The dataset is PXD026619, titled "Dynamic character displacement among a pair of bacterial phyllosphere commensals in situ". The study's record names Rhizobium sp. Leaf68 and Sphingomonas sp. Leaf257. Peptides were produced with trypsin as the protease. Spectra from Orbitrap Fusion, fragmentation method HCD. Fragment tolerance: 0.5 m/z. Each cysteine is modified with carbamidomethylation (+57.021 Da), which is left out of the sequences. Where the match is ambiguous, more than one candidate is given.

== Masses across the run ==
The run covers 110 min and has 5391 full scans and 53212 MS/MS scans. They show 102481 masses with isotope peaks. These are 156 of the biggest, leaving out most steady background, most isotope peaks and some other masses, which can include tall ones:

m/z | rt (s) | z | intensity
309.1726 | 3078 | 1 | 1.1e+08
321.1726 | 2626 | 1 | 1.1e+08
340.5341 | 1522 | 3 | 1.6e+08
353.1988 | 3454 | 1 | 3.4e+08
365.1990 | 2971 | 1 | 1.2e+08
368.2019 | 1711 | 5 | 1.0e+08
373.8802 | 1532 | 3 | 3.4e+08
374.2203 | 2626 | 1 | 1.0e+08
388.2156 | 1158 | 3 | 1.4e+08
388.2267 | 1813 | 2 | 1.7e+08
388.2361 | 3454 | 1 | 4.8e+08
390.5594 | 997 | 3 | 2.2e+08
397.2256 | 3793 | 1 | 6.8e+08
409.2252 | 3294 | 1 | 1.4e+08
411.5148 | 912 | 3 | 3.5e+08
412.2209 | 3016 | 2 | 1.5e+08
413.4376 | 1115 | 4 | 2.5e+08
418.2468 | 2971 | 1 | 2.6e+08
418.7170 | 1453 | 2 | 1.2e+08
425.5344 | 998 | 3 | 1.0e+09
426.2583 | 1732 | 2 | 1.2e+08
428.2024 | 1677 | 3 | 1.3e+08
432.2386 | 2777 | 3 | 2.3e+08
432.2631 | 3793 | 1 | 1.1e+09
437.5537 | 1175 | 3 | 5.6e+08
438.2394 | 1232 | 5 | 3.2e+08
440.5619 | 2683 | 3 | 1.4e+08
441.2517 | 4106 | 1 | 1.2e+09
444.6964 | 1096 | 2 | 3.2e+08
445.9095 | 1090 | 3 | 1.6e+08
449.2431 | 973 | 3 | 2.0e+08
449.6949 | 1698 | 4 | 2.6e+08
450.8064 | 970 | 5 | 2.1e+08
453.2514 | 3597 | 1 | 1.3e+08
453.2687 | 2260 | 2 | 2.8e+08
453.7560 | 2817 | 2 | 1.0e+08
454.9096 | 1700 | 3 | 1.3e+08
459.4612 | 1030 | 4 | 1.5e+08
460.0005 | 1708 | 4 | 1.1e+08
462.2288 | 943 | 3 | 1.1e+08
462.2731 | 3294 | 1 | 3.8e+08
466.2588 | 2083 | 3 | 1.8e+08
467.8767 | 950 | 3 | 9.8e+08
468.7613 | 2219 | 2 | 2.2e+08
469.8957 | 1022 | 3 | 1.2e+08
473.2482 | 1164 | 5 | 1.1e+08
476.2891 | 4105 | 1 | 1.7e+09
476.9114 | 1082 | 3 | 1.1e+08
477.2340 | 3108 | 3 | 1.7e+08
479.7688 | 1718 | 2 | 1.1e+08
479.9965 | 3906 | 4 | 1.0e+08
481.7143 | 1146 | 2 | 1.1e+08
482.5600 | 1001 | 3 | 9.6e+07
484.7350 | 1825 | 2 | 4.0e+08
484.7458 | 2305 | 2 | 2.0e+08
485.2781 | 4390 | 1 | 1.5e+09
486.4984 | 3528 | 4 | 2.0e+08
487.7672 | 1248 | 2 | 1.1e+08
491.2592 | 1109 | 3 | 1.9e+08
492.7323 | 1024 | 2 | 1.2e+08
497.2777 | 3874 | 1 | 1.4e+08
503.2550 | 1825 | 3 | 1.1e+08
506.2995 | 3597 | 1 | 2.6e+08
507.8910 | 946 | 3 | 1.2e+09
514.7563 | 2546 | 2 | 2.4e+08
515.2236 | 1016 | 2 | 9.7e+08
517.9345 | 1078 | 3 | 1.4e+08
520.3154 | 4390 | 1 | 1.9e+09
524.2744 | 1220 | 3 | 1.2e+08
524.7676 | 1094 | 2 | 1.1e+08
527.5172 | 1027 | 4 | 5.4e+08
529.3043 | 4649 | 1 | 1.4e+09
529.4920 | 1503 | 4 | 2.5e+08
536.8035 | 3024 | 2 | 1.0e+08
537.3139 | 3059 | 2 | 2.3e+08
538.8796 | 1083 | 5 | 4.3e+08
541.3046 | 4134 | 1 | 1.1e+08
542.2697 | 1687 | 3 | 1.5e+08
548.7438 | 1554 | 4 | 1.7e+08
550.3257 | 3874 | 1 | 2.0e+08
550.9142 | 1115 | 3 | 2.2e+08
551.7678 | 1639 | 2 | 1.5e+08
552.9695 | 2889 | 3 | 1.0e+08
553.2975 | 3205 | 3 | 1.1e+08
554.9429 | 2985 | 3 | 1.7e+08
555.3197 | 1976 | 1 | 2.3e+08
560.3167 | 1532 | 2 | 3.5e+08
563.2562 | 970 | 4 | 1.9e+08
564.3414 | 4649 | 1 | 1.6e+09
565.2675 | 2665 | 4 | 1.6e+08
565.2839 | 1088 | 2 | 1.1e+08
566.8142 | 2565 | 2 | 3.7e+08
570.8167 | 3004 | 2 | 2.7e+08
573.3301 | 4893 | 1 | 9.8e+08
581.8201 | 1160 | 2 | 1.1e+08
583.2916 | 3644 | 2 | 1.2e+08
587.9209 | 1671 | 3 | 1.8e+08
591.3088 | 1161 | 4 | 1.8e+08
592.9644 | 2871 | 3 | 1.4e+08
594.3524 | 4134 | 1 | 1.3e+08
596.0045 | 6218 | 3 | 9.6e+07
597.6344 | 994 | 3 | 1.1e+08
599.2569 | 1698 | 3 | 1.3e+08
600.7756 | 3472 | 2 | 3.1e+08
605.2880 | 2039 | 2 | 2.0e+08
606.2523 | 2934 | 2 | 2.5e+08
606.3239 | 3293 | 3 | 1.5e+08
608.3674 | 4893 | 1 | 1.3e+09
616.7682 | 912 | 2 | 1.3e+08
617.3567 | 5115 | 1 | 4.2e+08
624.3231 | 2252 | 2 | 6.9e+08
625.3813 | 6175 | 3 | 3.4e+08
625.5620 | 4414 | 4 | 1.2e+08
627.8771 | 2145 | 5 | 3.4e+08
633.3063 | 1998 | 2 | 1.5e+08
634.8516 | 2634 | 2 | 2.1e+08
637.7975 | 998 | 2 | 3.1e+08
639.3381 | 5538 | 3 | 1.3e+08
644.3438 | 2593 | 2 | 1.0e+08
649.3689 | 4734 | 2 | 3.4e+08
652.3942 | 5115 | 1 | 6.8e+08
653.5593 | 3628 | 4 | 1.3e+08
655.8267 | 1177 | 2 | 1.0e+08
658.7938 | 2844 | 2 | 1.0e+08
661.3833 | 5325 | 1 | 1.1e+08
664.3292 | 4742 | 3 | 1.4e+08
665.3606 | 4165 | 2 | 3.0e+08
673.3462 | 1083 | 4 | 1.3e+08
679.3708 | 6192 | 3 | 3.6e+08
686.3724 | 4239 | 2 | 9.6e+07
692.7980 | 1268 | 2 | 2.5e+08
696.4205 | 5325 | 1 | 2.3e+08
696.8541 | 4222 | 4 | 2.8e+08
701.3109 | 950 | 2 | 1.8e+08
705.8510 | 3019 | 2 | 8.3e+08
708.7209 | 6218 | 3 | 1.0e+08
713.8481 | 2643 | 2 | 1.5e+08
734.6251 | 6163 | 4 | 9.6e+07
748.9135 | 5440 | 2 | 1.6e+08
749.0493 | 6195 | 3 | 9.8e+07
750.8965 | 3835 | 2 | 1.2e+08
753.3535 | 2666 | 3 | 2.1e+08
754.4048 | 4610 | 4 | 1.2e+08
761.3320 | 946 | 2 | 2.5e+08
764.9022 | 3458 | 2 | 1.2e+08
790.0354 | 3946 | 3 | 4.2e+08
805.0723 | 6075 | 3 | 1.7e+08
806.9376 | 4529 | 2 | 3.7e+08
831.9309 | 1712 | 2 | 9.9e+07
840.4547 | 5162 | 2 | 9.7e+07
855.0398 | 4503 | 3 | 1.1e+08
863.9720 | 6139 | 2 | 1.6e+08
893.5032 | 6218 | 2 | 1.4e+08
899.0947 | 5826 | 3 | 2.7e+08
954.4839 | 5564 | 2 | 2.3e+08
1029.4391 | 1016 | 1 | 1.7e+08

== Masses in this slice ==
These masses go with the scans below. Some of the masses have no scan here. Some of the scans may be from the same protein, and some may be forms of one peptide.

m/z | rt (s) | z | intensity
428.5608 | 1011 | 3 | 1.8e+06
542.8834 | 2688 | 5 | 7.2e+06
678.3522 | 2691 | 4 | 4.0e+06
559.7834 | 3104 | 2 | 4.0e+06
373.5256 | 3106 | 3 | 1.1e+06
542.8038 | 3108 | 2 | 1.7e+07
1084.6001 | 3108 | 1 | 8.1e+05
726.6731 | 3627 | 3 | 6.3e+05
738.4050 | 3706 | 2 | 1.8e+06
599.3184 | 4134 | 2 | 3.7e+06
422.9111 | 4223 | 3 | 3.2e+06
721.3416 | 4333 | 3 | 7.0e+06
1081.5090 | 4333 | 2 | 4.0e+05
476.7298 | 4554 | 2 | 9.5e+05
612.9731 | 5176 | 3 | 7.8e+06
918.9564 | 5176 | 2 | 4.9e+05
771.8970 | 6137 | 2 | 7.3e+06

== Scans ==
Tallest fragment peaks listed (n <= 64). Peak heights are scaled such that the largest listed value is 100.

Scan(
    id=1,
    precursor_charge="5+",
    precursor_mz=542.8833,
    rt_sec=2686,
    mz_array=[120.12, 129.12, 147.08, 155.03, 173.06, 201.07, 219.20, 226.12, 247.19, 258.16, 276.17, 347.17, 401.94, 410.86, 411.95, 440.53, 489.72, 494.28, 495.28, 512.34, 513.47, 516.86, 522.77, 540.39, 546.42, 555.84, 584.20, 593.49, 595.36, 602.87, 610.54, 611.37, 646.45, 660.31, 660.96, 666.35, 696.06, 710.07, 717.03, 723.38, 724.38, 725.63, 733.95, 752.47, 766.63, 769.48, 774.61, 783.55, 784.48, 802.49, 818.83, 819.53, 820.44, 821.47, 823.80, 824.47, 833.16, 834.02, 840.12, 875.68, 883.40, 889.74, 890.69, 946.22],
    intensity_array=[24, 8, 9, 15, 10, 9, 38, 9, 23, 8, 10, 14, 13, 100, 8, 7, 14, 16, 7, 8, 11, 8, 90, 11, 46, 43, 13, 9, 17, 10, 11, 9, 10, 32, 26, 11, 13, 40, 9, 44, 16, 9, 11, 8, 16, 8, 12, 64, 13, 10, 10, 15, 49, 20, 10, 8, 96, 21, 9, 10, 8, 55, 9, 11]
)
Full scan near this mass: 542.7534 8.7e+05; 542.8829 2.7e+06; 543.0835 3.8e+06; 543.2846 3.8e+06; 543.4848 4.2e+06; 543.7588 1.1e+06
ID: VFVGHHGDKGAHHADVILPGATFAEK (prob. 99%)
From: NADH-quinone oxidoreductase (nuoG, A0ABU5LNQ1, Sphingomonas sanguinis)
Annotation:
  120.12 immonium F
  129.12 y_1-H2O
  147.08 y_1
  219.20 a_2
  247.19 b_2
  258.16 y_2-H2O
  276.17 y_2
  347.17 y_3
  410.86 y_8²⁺
  494.28 y_4
  512.34 a_5
  522.77 b_15³⁺
  540.39 b_5
  555.84 b_16³⁺
  595.36 y_5
  666.35 y_6
  717.03 b_14-H2O²⁺
  723.38 y_7
  724.38 y_7 isotope
  774.61 b_15-H2O²⁺
  783.55 b_15²⁺
  820.44 y_8
  821.47 y_8 isotope
  833.16 b_16²⁺
  889.74 b_17²⁺
  946.22 b_18²⁺

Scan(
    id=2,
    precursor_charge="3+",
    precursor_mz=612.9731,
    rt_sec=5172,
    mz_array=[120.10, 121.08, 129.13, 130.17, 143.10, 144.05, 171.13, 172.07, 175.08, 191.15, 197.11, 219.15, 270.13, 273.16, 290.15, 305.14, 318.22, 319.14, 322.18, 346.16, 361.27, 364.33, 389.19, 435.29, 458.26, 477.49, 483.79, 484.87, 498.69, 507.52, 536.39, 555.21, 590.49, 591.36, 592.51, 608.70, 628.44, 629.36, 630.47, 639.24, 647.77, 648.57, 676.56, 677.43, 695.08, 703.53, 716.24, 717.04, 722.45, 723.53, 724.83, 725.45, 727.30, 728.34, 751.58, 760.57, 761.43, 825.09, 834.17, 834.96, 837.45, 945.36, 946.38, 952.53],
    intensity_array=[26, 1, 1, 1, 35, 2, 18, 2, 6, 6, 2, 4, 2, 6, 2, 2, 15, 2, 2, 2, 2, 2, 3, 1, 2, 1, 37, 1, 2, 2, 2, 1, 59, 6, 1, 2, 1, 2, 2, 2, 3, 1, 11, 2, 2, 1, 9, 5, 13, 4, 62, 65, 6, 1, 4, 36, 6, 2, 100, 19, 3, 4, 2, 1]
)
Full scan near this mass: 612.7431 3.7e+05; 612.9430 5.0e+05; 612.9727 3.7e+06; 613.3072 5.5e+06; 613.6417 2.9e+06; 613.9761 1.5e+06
ID: AVFAPGDARDDWTIFR (prob. 99%)
From: NADH-quinone oxidoreductase (nuoG, A0ABU5LNQ1, Sphingomonas sanguinis)
Annotation:
  120.10 immonium F
  143.10 a_2
  171.13 b_2
  175.08 y_1
  305.14 y_2-NH3
  318.22 b_3
  361.27 a_4
  389.19 b_4
  483.79 y_12³⁺
  507.52 y_13³⁺
  590.49 y_9²⁺
  647.77 y_10²⁺
  676.56 y_11²⁺
  716.24 y_12-H2O²⁺ or y_12-NH3²⁺
  722.45 y_5
  723.53 y_5 isotope
  724.83 y_12²⁺
  751.58 y_13-H2O²⁺
  760.57 y_13²⁺
  834.17 y_14²⁺
  837.45 y_6

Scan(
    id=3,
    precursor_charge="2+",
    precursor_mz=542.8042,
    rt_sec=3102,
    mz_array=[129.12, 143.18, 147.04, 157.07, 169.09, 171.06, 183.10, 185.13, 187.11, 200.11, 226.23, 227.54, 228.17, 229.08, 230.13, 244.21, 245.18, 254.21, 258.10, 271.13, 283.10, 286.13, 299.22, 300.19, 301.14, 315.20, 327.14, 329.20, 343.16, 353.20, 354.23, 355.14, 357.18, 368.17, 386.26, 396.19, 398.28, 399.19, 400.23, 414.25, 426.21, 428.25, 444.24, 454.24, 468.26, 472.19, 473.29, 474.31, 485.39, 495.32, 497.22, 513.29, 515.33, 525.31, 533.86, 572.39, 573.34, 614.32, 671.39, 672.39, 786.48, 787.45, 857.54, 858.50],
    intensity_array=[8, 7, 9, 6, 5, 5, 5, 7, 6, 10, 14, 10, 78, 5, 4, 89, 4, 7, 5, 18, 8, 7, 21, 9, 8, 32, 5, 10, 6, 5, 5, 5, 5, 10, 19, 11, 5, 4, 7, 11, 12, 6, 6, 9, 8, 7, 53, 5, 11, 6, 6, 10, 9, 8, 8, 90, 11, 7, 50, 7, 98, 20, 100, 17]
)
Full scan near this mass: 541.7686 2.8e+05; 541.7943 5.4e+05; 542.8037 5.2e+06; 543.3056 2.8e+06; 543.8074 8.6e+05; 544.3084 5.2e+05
ID: GGIADVVSAAPK (prob. 99%)
From: NADH-quinone oxidoreductase (nuoG, A0ABU5LNQ1, Sphingomonas sanguinis)
Annotation:
  129.12 y_1-H2O
  147.04 y_1
  200.11 a_3
  226.23 y_2-H2O
  228.17 b_3
  244.21 y_2
  271.13 a_4
  299.22 b_4
  315.20 y_3
  368.17 y_4-H2O
  386.26 y_4
  396.19 b_5-H2O
  414.25 b_5
  473.29 y_5
  474.31 y_5 isotope
  495.32 b_6-H2O
  513.29 b_6
  533.86 precursor-H2O²⁺
  572.39 y_6
  573.34 y_6 isotope
  671.39 y_7
  672.39 y_7 isotope
  786.48 y_8
  787.45 y_8 isotope
  857.54 y_9
  858.50 y_9 isotope

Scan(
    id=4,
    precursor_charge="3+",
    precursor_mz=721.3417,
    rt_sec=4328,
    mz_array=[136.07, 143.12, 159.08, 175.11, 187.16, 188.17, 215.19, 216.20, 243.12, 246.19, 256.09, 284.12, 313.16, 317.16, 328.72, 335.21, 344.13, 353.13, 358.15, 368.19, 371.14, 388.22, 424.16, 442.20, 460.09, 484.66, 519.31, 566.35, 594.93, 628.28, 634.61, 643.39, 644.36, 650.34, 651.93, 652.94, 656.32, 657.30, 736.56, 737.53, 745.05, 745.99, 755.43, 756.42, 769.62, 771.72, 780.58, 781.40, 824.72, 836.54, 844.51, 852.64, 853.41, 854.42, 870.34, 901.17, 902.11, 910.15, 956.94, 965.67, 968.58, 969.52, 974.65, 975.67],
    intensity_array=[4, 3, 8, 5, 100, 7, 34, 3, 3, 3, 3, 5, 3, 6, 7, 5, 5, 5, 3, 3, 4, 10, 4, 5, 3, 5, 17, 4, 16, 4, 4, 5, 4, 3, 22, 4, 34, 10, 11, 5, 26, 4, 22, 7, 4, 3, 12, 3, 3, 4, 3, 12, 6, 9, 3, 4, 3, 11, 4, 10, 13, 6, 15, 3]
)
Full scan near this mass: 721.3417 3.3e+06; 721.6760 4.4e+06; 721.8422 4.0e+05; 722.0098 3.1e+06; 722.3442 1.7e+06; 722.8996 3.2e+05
ID: TLEDGSAWNGYNVVHMAAAR (prob. 99%)
From: NADH-quinone oxidoreductase (nuoG, A0ABU5LNQ1, Sphingomonas sanguinis)
Annotation:
  136.07 immonium Y
  159.08 immonium W
  175.11 y_1
  187.16 a_2
  215.19 b_2
  246.19 y_2
  317.16 y_3
  344.13 b_3
  388.22 y_4
  519.31 y_5
  566.35 y_10²⁺
  594.93 y_11²⁺
  651.93 y_12²⁺
  656.32 y_6
  657.30 y_6 isotope
  736.56 y_13-NH3²⁺
  745.05 y_13²⁺ or b_14-H2O²⁺
  755.43 y_7
  756.42 y_7 isotope
  780.58 y_14²⁺
  852.64 y_16²⁺
  854.42 y_8
  910.15 y_17²⁺
  965.67 y_18-H2O²⁺
  968.58 y_9
  969.52 y_9 isotope
  974.65 y_18²⁺

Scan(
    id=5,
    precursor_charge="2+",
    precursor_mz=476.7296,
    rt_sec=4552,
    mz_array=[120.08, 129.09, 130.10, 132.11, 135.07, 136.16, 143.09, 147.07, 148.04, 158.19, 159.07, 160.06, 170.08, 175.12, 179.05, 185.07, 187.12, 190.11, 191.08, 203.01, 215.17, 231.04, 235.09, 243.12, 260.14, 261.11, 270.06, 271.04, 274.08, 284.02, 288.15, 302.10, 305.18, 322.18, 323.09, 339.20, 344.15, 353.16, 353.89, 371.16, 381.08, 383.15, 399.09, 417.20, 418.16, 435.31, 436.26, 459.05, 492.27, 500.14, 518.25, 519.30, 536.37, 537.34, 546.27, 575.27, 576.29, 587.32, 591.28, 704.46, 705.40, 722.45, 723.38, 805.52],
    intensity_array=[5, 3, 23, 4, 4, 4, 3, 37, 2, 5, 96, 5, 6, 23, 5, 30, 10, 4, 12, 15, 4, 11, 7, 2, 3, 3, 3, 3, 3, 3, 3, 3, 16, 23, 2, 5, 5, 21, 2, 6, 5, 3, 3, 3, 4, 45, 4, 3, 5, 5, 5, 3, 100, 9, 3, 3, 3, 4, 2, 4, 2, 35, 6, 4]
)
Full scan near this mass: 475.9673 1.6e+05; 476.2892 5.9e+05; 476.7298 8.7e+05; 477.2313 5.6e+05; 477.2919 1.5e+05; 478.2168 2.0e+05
ID: DDWTIFR (prob. 99%)
From: NADH-quinone oxidoreductase (nuoG, A0ABU5LNQ1, Sphingomonas sanguinis)
Annotation:
  120.08 immonium F
  158.19 y_1-NH3
  159.07 immonium W
  175.12 y_1
  203.01 a_2
  231.04 b_2
  305.18 y_2-NH3
  322.18 y_2
  399.09 b_3-H2O
  417.20 b_3
  435.31 y_3
  436.26 y_3 isotope
  500.14 b_4-H2O
  518.25 b_4
  536.37 y_4
  537.34 y_4 isotope
  704.46 y_5-H2O
  722.45 y_5
  723.38 y_5 isotope

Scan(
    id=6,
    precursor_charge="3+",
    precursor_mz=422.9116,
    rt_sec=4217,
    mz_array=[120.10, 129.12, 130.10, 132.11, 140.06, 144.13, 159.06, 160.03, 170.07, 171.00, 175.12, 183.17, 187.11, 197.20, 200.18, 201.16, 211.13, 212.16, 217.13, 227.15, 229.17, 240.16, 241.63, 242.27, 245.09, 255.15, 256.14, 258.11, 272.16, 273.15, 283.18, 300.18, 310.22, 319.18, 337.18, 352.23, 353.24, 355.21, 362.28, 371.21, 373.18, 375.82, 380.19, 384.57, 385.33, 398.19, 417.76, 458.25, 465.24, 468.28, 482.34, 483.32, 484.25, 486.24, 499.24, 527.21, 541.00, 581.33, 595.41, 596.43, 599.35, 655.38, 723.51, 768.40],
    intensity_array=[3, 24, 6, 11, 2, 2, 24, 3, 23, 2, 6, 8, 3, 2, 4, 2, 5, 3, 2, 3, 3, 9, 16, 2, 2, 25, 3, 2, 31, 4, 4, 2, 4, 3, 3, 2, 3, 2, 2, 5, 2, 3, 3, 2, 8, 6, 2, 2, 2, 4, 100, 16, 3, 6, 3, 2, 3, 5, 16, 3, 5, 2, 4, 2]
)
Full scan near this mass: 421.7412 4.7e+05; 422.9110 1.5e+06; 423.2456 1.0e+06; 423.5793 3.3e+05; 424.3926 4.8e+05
ID: WLDEKLPLPR (prob. 99%)
From: Cytochrome b (N4G62_15950, A0ABU5LUB8, Sphingomonas sanguinis)
Annotation:
  159.06 immonium W
  175.12 y_1
  241.63 y_4²⁺
  255.15 y_2-NH3
  272.16 y_2
  300.18 b_2
  385.33 y_3
  482.34 y_4
  483.32 y_4 isotope
  541.00 y_9²⁺
  595.41 y_5
  596.43 y_5 isotope
  723.51 y_6

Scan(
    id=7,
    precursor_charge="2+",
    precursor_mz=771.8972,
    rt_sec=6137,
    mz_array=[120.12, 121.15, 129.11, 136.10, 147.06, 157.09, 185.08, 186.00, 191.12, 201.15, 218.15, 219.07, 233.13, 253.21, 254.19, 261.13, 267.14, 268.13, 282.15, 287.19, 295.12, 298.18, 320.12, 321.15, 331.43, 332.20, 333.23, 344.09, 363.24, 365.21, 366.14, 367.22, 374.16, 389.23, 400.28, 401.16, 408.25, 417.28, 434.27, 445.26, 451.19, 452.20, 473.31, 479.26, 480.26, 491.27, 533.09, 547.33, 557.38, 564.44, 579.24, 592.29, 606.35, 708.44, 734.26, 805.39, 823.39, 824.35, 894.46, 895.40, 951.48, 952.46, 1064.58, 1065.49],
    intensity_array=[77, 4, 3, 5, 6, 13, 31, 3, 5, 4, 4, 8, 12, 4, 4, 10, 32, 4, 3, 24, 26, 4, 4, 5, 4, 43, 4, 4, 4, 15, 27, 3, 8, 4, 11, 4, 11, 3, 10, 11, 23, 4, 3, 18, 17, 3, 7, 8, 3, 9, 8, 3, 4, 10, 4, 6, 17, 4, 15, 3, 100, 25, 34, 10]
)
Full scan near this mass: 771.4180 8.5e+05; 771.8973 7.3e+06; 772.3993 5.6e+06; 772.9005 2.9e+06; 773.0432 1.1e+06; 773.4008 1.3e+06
ID: LAFFLGADEVDFAK (prob. 99%)
From: NADH-quinone oxidoreductase (nuoG, A0ABU5LNQ1, Sphingomonas sanguinis)
Annotation:
  120.12 immonium F
  129.11 y_1-H2O
  147.06 y_1
  157.09 a_2
  185.08 b_2
  201.15 y_2-NH3
  218.15 y_2
  332.20 b_3
  365.21 y_3
  451.19 a_4
  479.26 b_4
  480.26 y_4
  564.44 a_5
  579.24 y_5
  592.29 b_5
  606.35 y_11²⁺
  708.44 y_6
  805.39 y_7-H2O
  823.39 y_7
  824.35 y_7 isotope
  894.46 y_8
  895.40 y_8 isotope
  951.48 y_9
  952.46 y_9 isotope
  1064.58 y_10
  1065.49 y_10 isotope

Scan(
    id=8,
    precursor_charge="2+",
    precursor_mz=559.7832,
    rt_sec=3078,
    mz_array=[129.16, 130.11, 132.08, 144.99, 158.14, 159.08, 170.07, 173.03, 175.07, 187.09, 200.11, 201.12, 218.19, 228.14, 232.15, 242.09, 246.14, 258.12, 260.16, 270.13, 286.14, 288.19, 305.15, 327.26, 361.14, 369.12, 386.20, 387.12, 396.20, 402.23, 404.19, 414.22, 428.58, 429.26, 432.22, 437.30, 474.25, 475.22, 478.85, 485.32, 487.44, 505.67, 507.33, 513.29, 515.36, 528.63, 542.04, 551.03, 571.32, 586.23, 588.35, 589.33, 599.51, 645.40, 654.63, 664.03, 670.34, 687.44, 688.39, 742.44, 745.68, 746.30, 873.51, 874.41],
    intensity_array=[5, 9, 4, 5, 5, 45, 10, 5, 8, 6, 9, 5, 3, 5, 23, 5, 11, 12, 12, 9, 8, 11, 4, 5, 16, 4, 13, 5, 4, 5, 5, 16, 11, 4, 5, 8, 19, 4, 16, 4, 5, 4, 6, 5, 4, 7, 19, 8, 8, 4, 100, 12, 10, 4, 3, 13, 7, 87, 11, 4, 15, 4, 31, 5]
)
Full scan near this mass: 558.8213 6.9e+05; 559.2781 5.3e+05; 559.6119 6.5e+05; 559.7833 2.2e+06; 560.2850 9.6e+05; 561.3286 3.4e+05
ID: SGTWVNLEGR (prob. 99%)
From: NADH-quinone oxidoreductase (nuoG, A0ABU5LNQ1, Sphingomonas sanguinis)
Annotation:
  144.99 b_2
  158.14 y_1-NH3
  159.08 immonium W
  175.07 y_1
  218.19 a_3
  228.14 b_3-H2O
  232.15 y_2
  246.14 b_3
  361.14 y_3
  404.19 a_4
  414.22 b_4-H2O
  432.22 b_4
  437.30 y_7²⁺
  474.25 y_4
  475.22 y_4 isotope
  478.85 y_8-H2O²⁺
  513.29 b_5-H2O
  571.32 y_5-NH3
  588.35 y_5
  589.33 y_5 isotope
  645.40 b_6
  670.34 y_6-NH3
  687.44 y_6
  688.39 y_6 isotope
  873.51 y_7
  874.41 y_7 isotope

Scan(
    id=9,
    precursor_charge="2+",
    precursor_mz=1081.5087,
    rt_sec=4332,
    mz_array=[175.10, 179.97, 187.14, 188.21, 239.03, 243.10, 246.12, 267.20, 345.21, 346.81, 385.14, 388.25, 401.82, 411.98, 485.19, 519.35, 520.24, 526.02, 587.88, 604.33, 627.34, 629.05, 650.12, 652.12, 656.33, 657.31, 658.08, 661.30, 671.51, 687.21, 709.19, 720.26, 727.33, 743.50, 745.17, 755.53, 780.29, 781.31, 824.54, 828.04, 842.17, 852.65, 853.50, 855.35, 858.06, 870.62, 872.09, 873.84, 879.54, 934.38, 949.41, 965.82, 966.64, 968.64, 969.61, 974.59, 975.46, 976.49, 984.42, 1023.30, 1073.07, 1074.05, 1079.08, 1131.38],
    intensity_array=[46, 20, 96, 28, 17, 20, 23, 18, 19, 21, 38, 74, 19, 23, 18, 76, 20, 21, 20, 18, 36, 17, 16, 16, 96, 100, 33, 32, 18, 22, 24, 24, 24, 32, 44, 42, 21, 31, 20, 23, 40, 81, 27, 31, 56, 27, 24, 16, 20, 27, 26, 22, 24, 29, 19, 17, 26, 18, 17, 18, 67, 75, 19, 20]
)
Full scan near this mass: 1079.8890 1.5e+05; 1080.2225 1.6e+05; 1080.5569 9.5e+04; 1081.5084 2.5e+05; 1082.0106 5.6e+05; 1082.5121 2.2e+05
Same neutral mass as scan 4, at another charge and at about the same time. Shared peaks include that scan's y_2, y_4, y_5, y_6, y_7, y_9, y_12²⁺ and y_16²⁺.
ID: TLEDGSAWNGYNVVHMAAAR (prob. 99%)
From: NADH-quinone oxidoreductase (nuoG, A0ABU5LNQ1, Sphingomonas sanguinis)
Annotation:
  175.10 y_1
  187.14 a_2
  246.12 y_2
  388.25 y_4
  519.35 y_5
  520.24 y_5 isotope
  652.12 y_12²⁺
  656.33 y_6
  745.17 y_13²⁺
  755.53 y_7
  852.65 y_16²⁺
  968.64 y_9
  969.61 y_9 isotope
  974.59 b_9 or y_18²⁺
  1131.38 y_10

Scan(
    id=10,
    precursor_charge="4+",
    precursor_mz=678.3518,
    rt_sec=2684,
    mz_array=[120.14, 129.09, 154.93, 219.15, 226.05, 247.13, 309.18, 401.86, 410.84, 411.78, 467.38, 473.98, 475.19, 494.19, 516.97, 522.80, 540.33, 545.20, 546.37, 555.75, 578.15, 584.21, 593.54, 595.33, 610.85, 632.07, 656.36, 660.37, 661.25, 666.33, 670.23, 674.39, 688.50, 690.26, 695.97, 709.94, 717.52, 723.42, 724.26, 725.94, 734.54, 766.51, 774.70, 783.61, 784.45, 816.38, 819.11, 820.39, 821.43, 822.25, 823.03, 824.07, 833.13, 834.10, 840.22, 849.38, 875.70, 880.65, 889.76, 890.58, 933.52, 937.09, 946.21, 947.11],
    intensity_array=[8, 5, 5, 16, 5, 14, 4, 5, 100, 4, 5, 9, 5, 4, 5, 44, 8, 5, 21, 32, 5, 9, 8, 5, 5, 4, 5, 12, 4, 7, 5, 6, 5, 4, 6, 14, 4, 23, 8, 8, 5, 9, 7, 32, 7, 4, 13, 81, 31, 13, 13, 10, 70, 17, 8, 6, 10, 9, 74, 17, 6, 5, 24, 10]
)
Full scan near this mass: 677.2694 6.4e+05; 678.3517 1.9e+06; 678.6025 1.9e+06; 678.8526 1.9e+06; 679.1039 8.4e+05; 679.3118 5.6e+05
Same neutral mass as scan 1, in a different charge state and at about the same time. Shared peaks include scan 1's b_16³⁺, b_17²⁺, b_18²⁺, y_4, y_5, y_7, y_8 and y_8²⁺.
ID: VFVGHHGDKGAHHADVILPGATFAEK (prob. 99%)
From: NADH-quinone oxidoreductase (nuoG, A0ABU5LNQ1, Sphingomonas sanguinis)
Annotation:
  120.14 immonium F
  129.09 y_1-H2O
  219.15 a_2
  247.13 b_2
  410.84 y_8²⁺
  467.38 y_9²⁺
  494.19 y_4
  522.80 b_15³⁺
  540.33 b_5
  555.75 b_16³⁺
  593.54 b_17³⁺
  595.33 y_5
  690.26 b_13²⁺
  723.42 y_7
  724.26 y_7 isotope
  734.54 b_7
  783.61 b_15²⁺
  820.39 y_8
  821.43 y_8 isotope
  833.13 b_16²⁺
  849.38 b_8
  880.65 b_17-H2O²⁺
  889.76 b_17²⁺
  933.52 y_9
  946.21 b_18²⁺

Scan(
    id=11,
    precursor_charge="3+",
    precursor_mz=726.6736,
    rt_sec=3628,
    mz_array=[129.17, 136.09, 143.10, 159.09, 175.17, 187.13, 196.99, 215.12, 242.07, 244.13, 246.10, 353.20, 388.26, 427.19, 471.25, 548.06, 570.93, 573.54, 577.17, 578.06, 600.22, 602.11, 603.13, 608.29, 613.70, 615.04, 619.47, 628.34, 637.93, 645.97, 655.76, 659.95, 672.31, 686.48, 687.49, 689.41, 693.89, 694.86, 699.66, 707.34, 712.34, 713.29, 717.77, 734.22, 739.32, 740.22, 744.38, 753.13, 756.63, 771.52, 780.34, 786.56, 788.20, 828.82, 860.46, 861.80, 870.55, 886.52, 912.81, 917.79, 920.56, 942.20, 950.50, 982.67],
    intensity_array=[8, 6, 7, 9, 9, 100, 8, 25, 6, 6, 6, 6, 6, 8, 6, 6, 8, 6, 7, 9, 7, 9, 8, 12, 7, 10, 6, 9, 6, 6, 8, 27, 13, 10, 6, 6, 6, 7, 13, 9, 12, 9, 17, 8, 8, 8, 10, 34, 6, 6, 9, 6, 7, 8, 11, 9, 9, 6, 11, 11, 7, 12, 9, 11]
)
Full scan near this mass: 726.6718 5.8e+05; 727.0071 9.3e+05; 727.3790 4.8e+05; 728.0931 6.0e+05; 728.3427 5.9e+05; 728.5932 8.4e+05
Against scan 4, this peptide measures about 16.00 Da heavier. Shared peaks include that scan's b_2, y_1, y_2 and y_4. Moved by the same mass, divided by the ion's charge: that scan's y_6 to 672.31, y_7 to 771.52, y_8 to 870.55, y_12²⁺ to 659.95, y_17²⁺ to 917.79.
ID: TLEDGSAWNGYNVVHM(ox)AAAR (prob. 99%)
From: NADH-quinone oxidoreductase (nuoG, A0ABU5LNQ1, Sphingomonas sanguinis)
Annotation:
  136.09 immonium Y
  159.09 immonium W
  175.17 y_1
  187.13 a_2
  215.12 b_2
  246.10 y_2
  388.26 y_4
  645.97 b_12-H2O²⁺
  659.95 y_12²⁺
  672.31 y_6
  753.13 y_13²⁺
  771.52 y_7
  860.46 b_8 or y_16²⁺
  870.55 y_8
  917.79 y_17²⁺
  982.67 y_18²⁺

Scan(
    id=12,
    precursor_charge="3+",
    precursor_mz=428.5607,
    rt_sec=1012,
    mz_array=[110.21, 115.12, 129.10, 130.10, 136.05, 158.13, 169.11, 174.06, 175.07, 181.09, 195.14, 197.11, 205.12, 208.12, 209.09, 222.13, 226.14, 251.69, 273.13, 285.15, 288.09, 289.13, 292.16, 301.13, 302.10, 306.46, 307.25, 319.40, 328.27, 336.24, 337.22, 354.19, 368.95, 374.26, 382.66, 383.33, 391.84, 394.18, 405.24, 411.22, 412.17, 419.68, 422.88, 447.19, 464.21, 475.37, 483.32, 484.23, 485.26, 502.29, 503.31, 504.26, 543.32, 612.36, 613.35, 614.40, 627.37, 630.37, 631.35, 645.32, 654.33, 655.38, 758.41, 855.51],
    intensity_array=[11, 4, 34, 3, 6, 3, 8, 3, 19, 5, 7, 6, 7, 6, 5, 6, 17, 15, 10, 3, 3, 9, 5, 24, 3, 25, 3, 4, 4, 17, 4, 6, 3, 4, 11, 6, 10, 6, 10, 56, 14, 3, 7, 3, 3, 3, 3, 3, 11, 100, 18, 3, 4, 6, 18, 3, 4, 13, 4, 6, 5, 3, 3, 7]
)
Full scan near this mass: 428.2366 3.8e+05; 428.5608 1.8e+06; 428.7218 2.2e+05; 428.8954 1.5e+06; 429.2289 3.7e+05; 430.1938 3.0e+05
ID: HYQPKQPVMR (prob. 99%)
From: Cytochrome b (N4G62_15950, A0ABU5LUB8, Sphingomonas sanguinis)
Annotation:
  136.05 immonium Y
  158.13 y_1-NH3
  175.07 y_1
  251.69 y_4²⁺
  273.13 a_2
  289.13 y_2-NH3
  301.13 b_2
  391.84 b_6²⁺
  405.24 y_3
  411.22 b_3-H2O
  485.26 y_4-NH3
  502.29 y_4
  503.31 y_4 isotope
  613.35 y_5-NH3
  614.40 y_5-NH3 isotope
  630.37 y_5
  631.35 y_5 isotope
  654.33 b_5
  758.41 y_6
  855.51 y_7

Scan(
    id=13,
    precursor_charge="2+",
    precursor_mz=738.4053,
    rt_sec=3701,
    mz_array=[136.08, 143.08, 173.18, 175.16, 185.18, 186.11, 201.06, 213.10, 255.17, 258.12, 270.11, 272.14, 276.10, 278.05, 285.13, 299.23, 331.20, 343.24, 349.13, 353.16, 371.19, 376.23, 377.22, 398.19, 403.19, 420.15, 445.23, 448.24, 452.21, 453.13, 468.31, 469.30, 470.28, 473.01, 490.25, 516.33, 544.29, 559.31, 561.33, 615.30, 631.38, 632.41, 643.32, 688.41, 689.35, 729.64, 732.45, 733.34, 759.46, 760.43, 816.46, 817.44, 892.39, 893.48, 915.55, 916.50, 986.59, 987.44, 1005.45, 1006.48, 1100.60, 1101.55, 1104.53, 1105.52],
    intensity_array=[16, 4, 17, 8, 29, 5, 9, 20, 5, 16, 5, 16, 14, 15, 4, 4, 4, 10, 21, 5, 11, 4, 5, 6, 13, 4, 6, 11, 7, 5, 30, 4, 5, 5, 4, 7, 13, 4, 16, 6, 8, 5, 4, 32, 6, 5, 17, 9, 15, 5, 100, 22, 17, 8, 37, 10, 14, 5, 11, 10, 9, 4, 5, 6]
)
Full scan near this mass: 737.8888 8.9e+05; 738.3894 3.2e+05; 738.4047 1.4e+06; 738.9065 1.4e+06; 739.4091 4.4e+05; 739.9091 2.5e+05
ID: LVYNAVGAGYPVPR (prob. 99%)
From: Cytochrome b (N4G62_15950, A0ABU5LUB8, Sphingomonas sanguinis)
Annotation:
  136.08 immonium Y
  175.16 y_1
  185.18 a_2
  213.10 b_2
  255.17 y_2-NH3
  272.14 y_2
  353.16 y_3-H2O
  371.19 y_3
  376.23 b_3
  468.31 y_4
  469.30 y_4 isotope
  490.25 b_4
  544.29 b_5-NH3
  561.33 b_5
  631.38 y_5
  643.32 b_6-NH3
  688.41 y_6
  689.35 y_6 isotope
  759.46 y_7
  816.46 y_8
  817.44 y_8 isotope
  915.55 y_9
  916.50 y_9 isotope
  986.59 y_10
  987.44 y_10 isotope
  1100.60 y_11
  1101.55 y_11 isotope
  1105.52 b_11

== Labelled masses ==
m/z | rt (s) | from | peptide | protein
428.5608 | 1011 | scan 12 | HYQPKQPVMR | Cytochrome b (A0ABU5LUB8)
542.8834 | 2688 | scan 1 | VFVGHHGDKGAHHADVILPGATFAEK | nuoG
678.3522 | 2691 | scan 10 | VFVGHHGDKGAHHADVILPGATFAEK | nuoG
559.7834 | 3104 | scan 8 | SGTWVNLEGR | nuoG
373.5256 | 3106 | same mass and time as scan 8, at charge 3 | SGTWVNLEGR | nuoG
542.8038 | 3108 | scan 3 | GGIADVVSAAPK | nuoG
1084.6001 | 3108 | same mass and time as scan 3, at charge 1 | GGIADVVSAAPK | nuoG
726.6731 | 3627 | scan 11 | TLEDGSAWNGYNVVHM(ox)AAAR | nuoG
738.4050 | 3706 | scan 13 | LVYNAVGAGYPVPR | Cytochrome b (A0ABU5LUB8)
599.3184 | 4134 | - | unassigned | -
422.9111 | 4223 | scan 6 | WLDEKLPLPR | Cytochrome b (A0ABU5LUB8)
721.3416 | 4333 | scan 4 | TLEDGSAWNGYNVVHMAAAR | nuoG
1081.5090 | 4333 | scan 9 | TLEDGSAWNGYNVVHMAAAR | nuoG
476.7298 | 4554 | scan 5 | DDWTIFR | nuoG
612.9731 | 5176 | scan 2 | AVFAPGDARDDWTIFR | nuoG
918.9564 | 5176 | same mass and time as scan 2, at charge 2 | AVFAPGDARDDWTIFR | nuoG
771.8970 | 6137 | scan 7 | LAFFLGADEVDFAK | nuoG

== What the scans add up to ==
- Scans 1, 2, 3, 4, 5, 7, 8, 9, 10 and 11: 7 peptides of NADH-quinone oxidoreductase (nuoG, A0ABU5LNQ1, Sphingomonas sanguinis). These scans cover residues 461-480, 492-517, 524-559 and 566-581 of its 672 residues.
- Scans 6, 12 and 13: 3 peptides of Cytochrome b (N4G62_15950, A0ABU5LUB8, Sphingomonas sanguinis). These scans cover residues 8-41 of its 432 residues.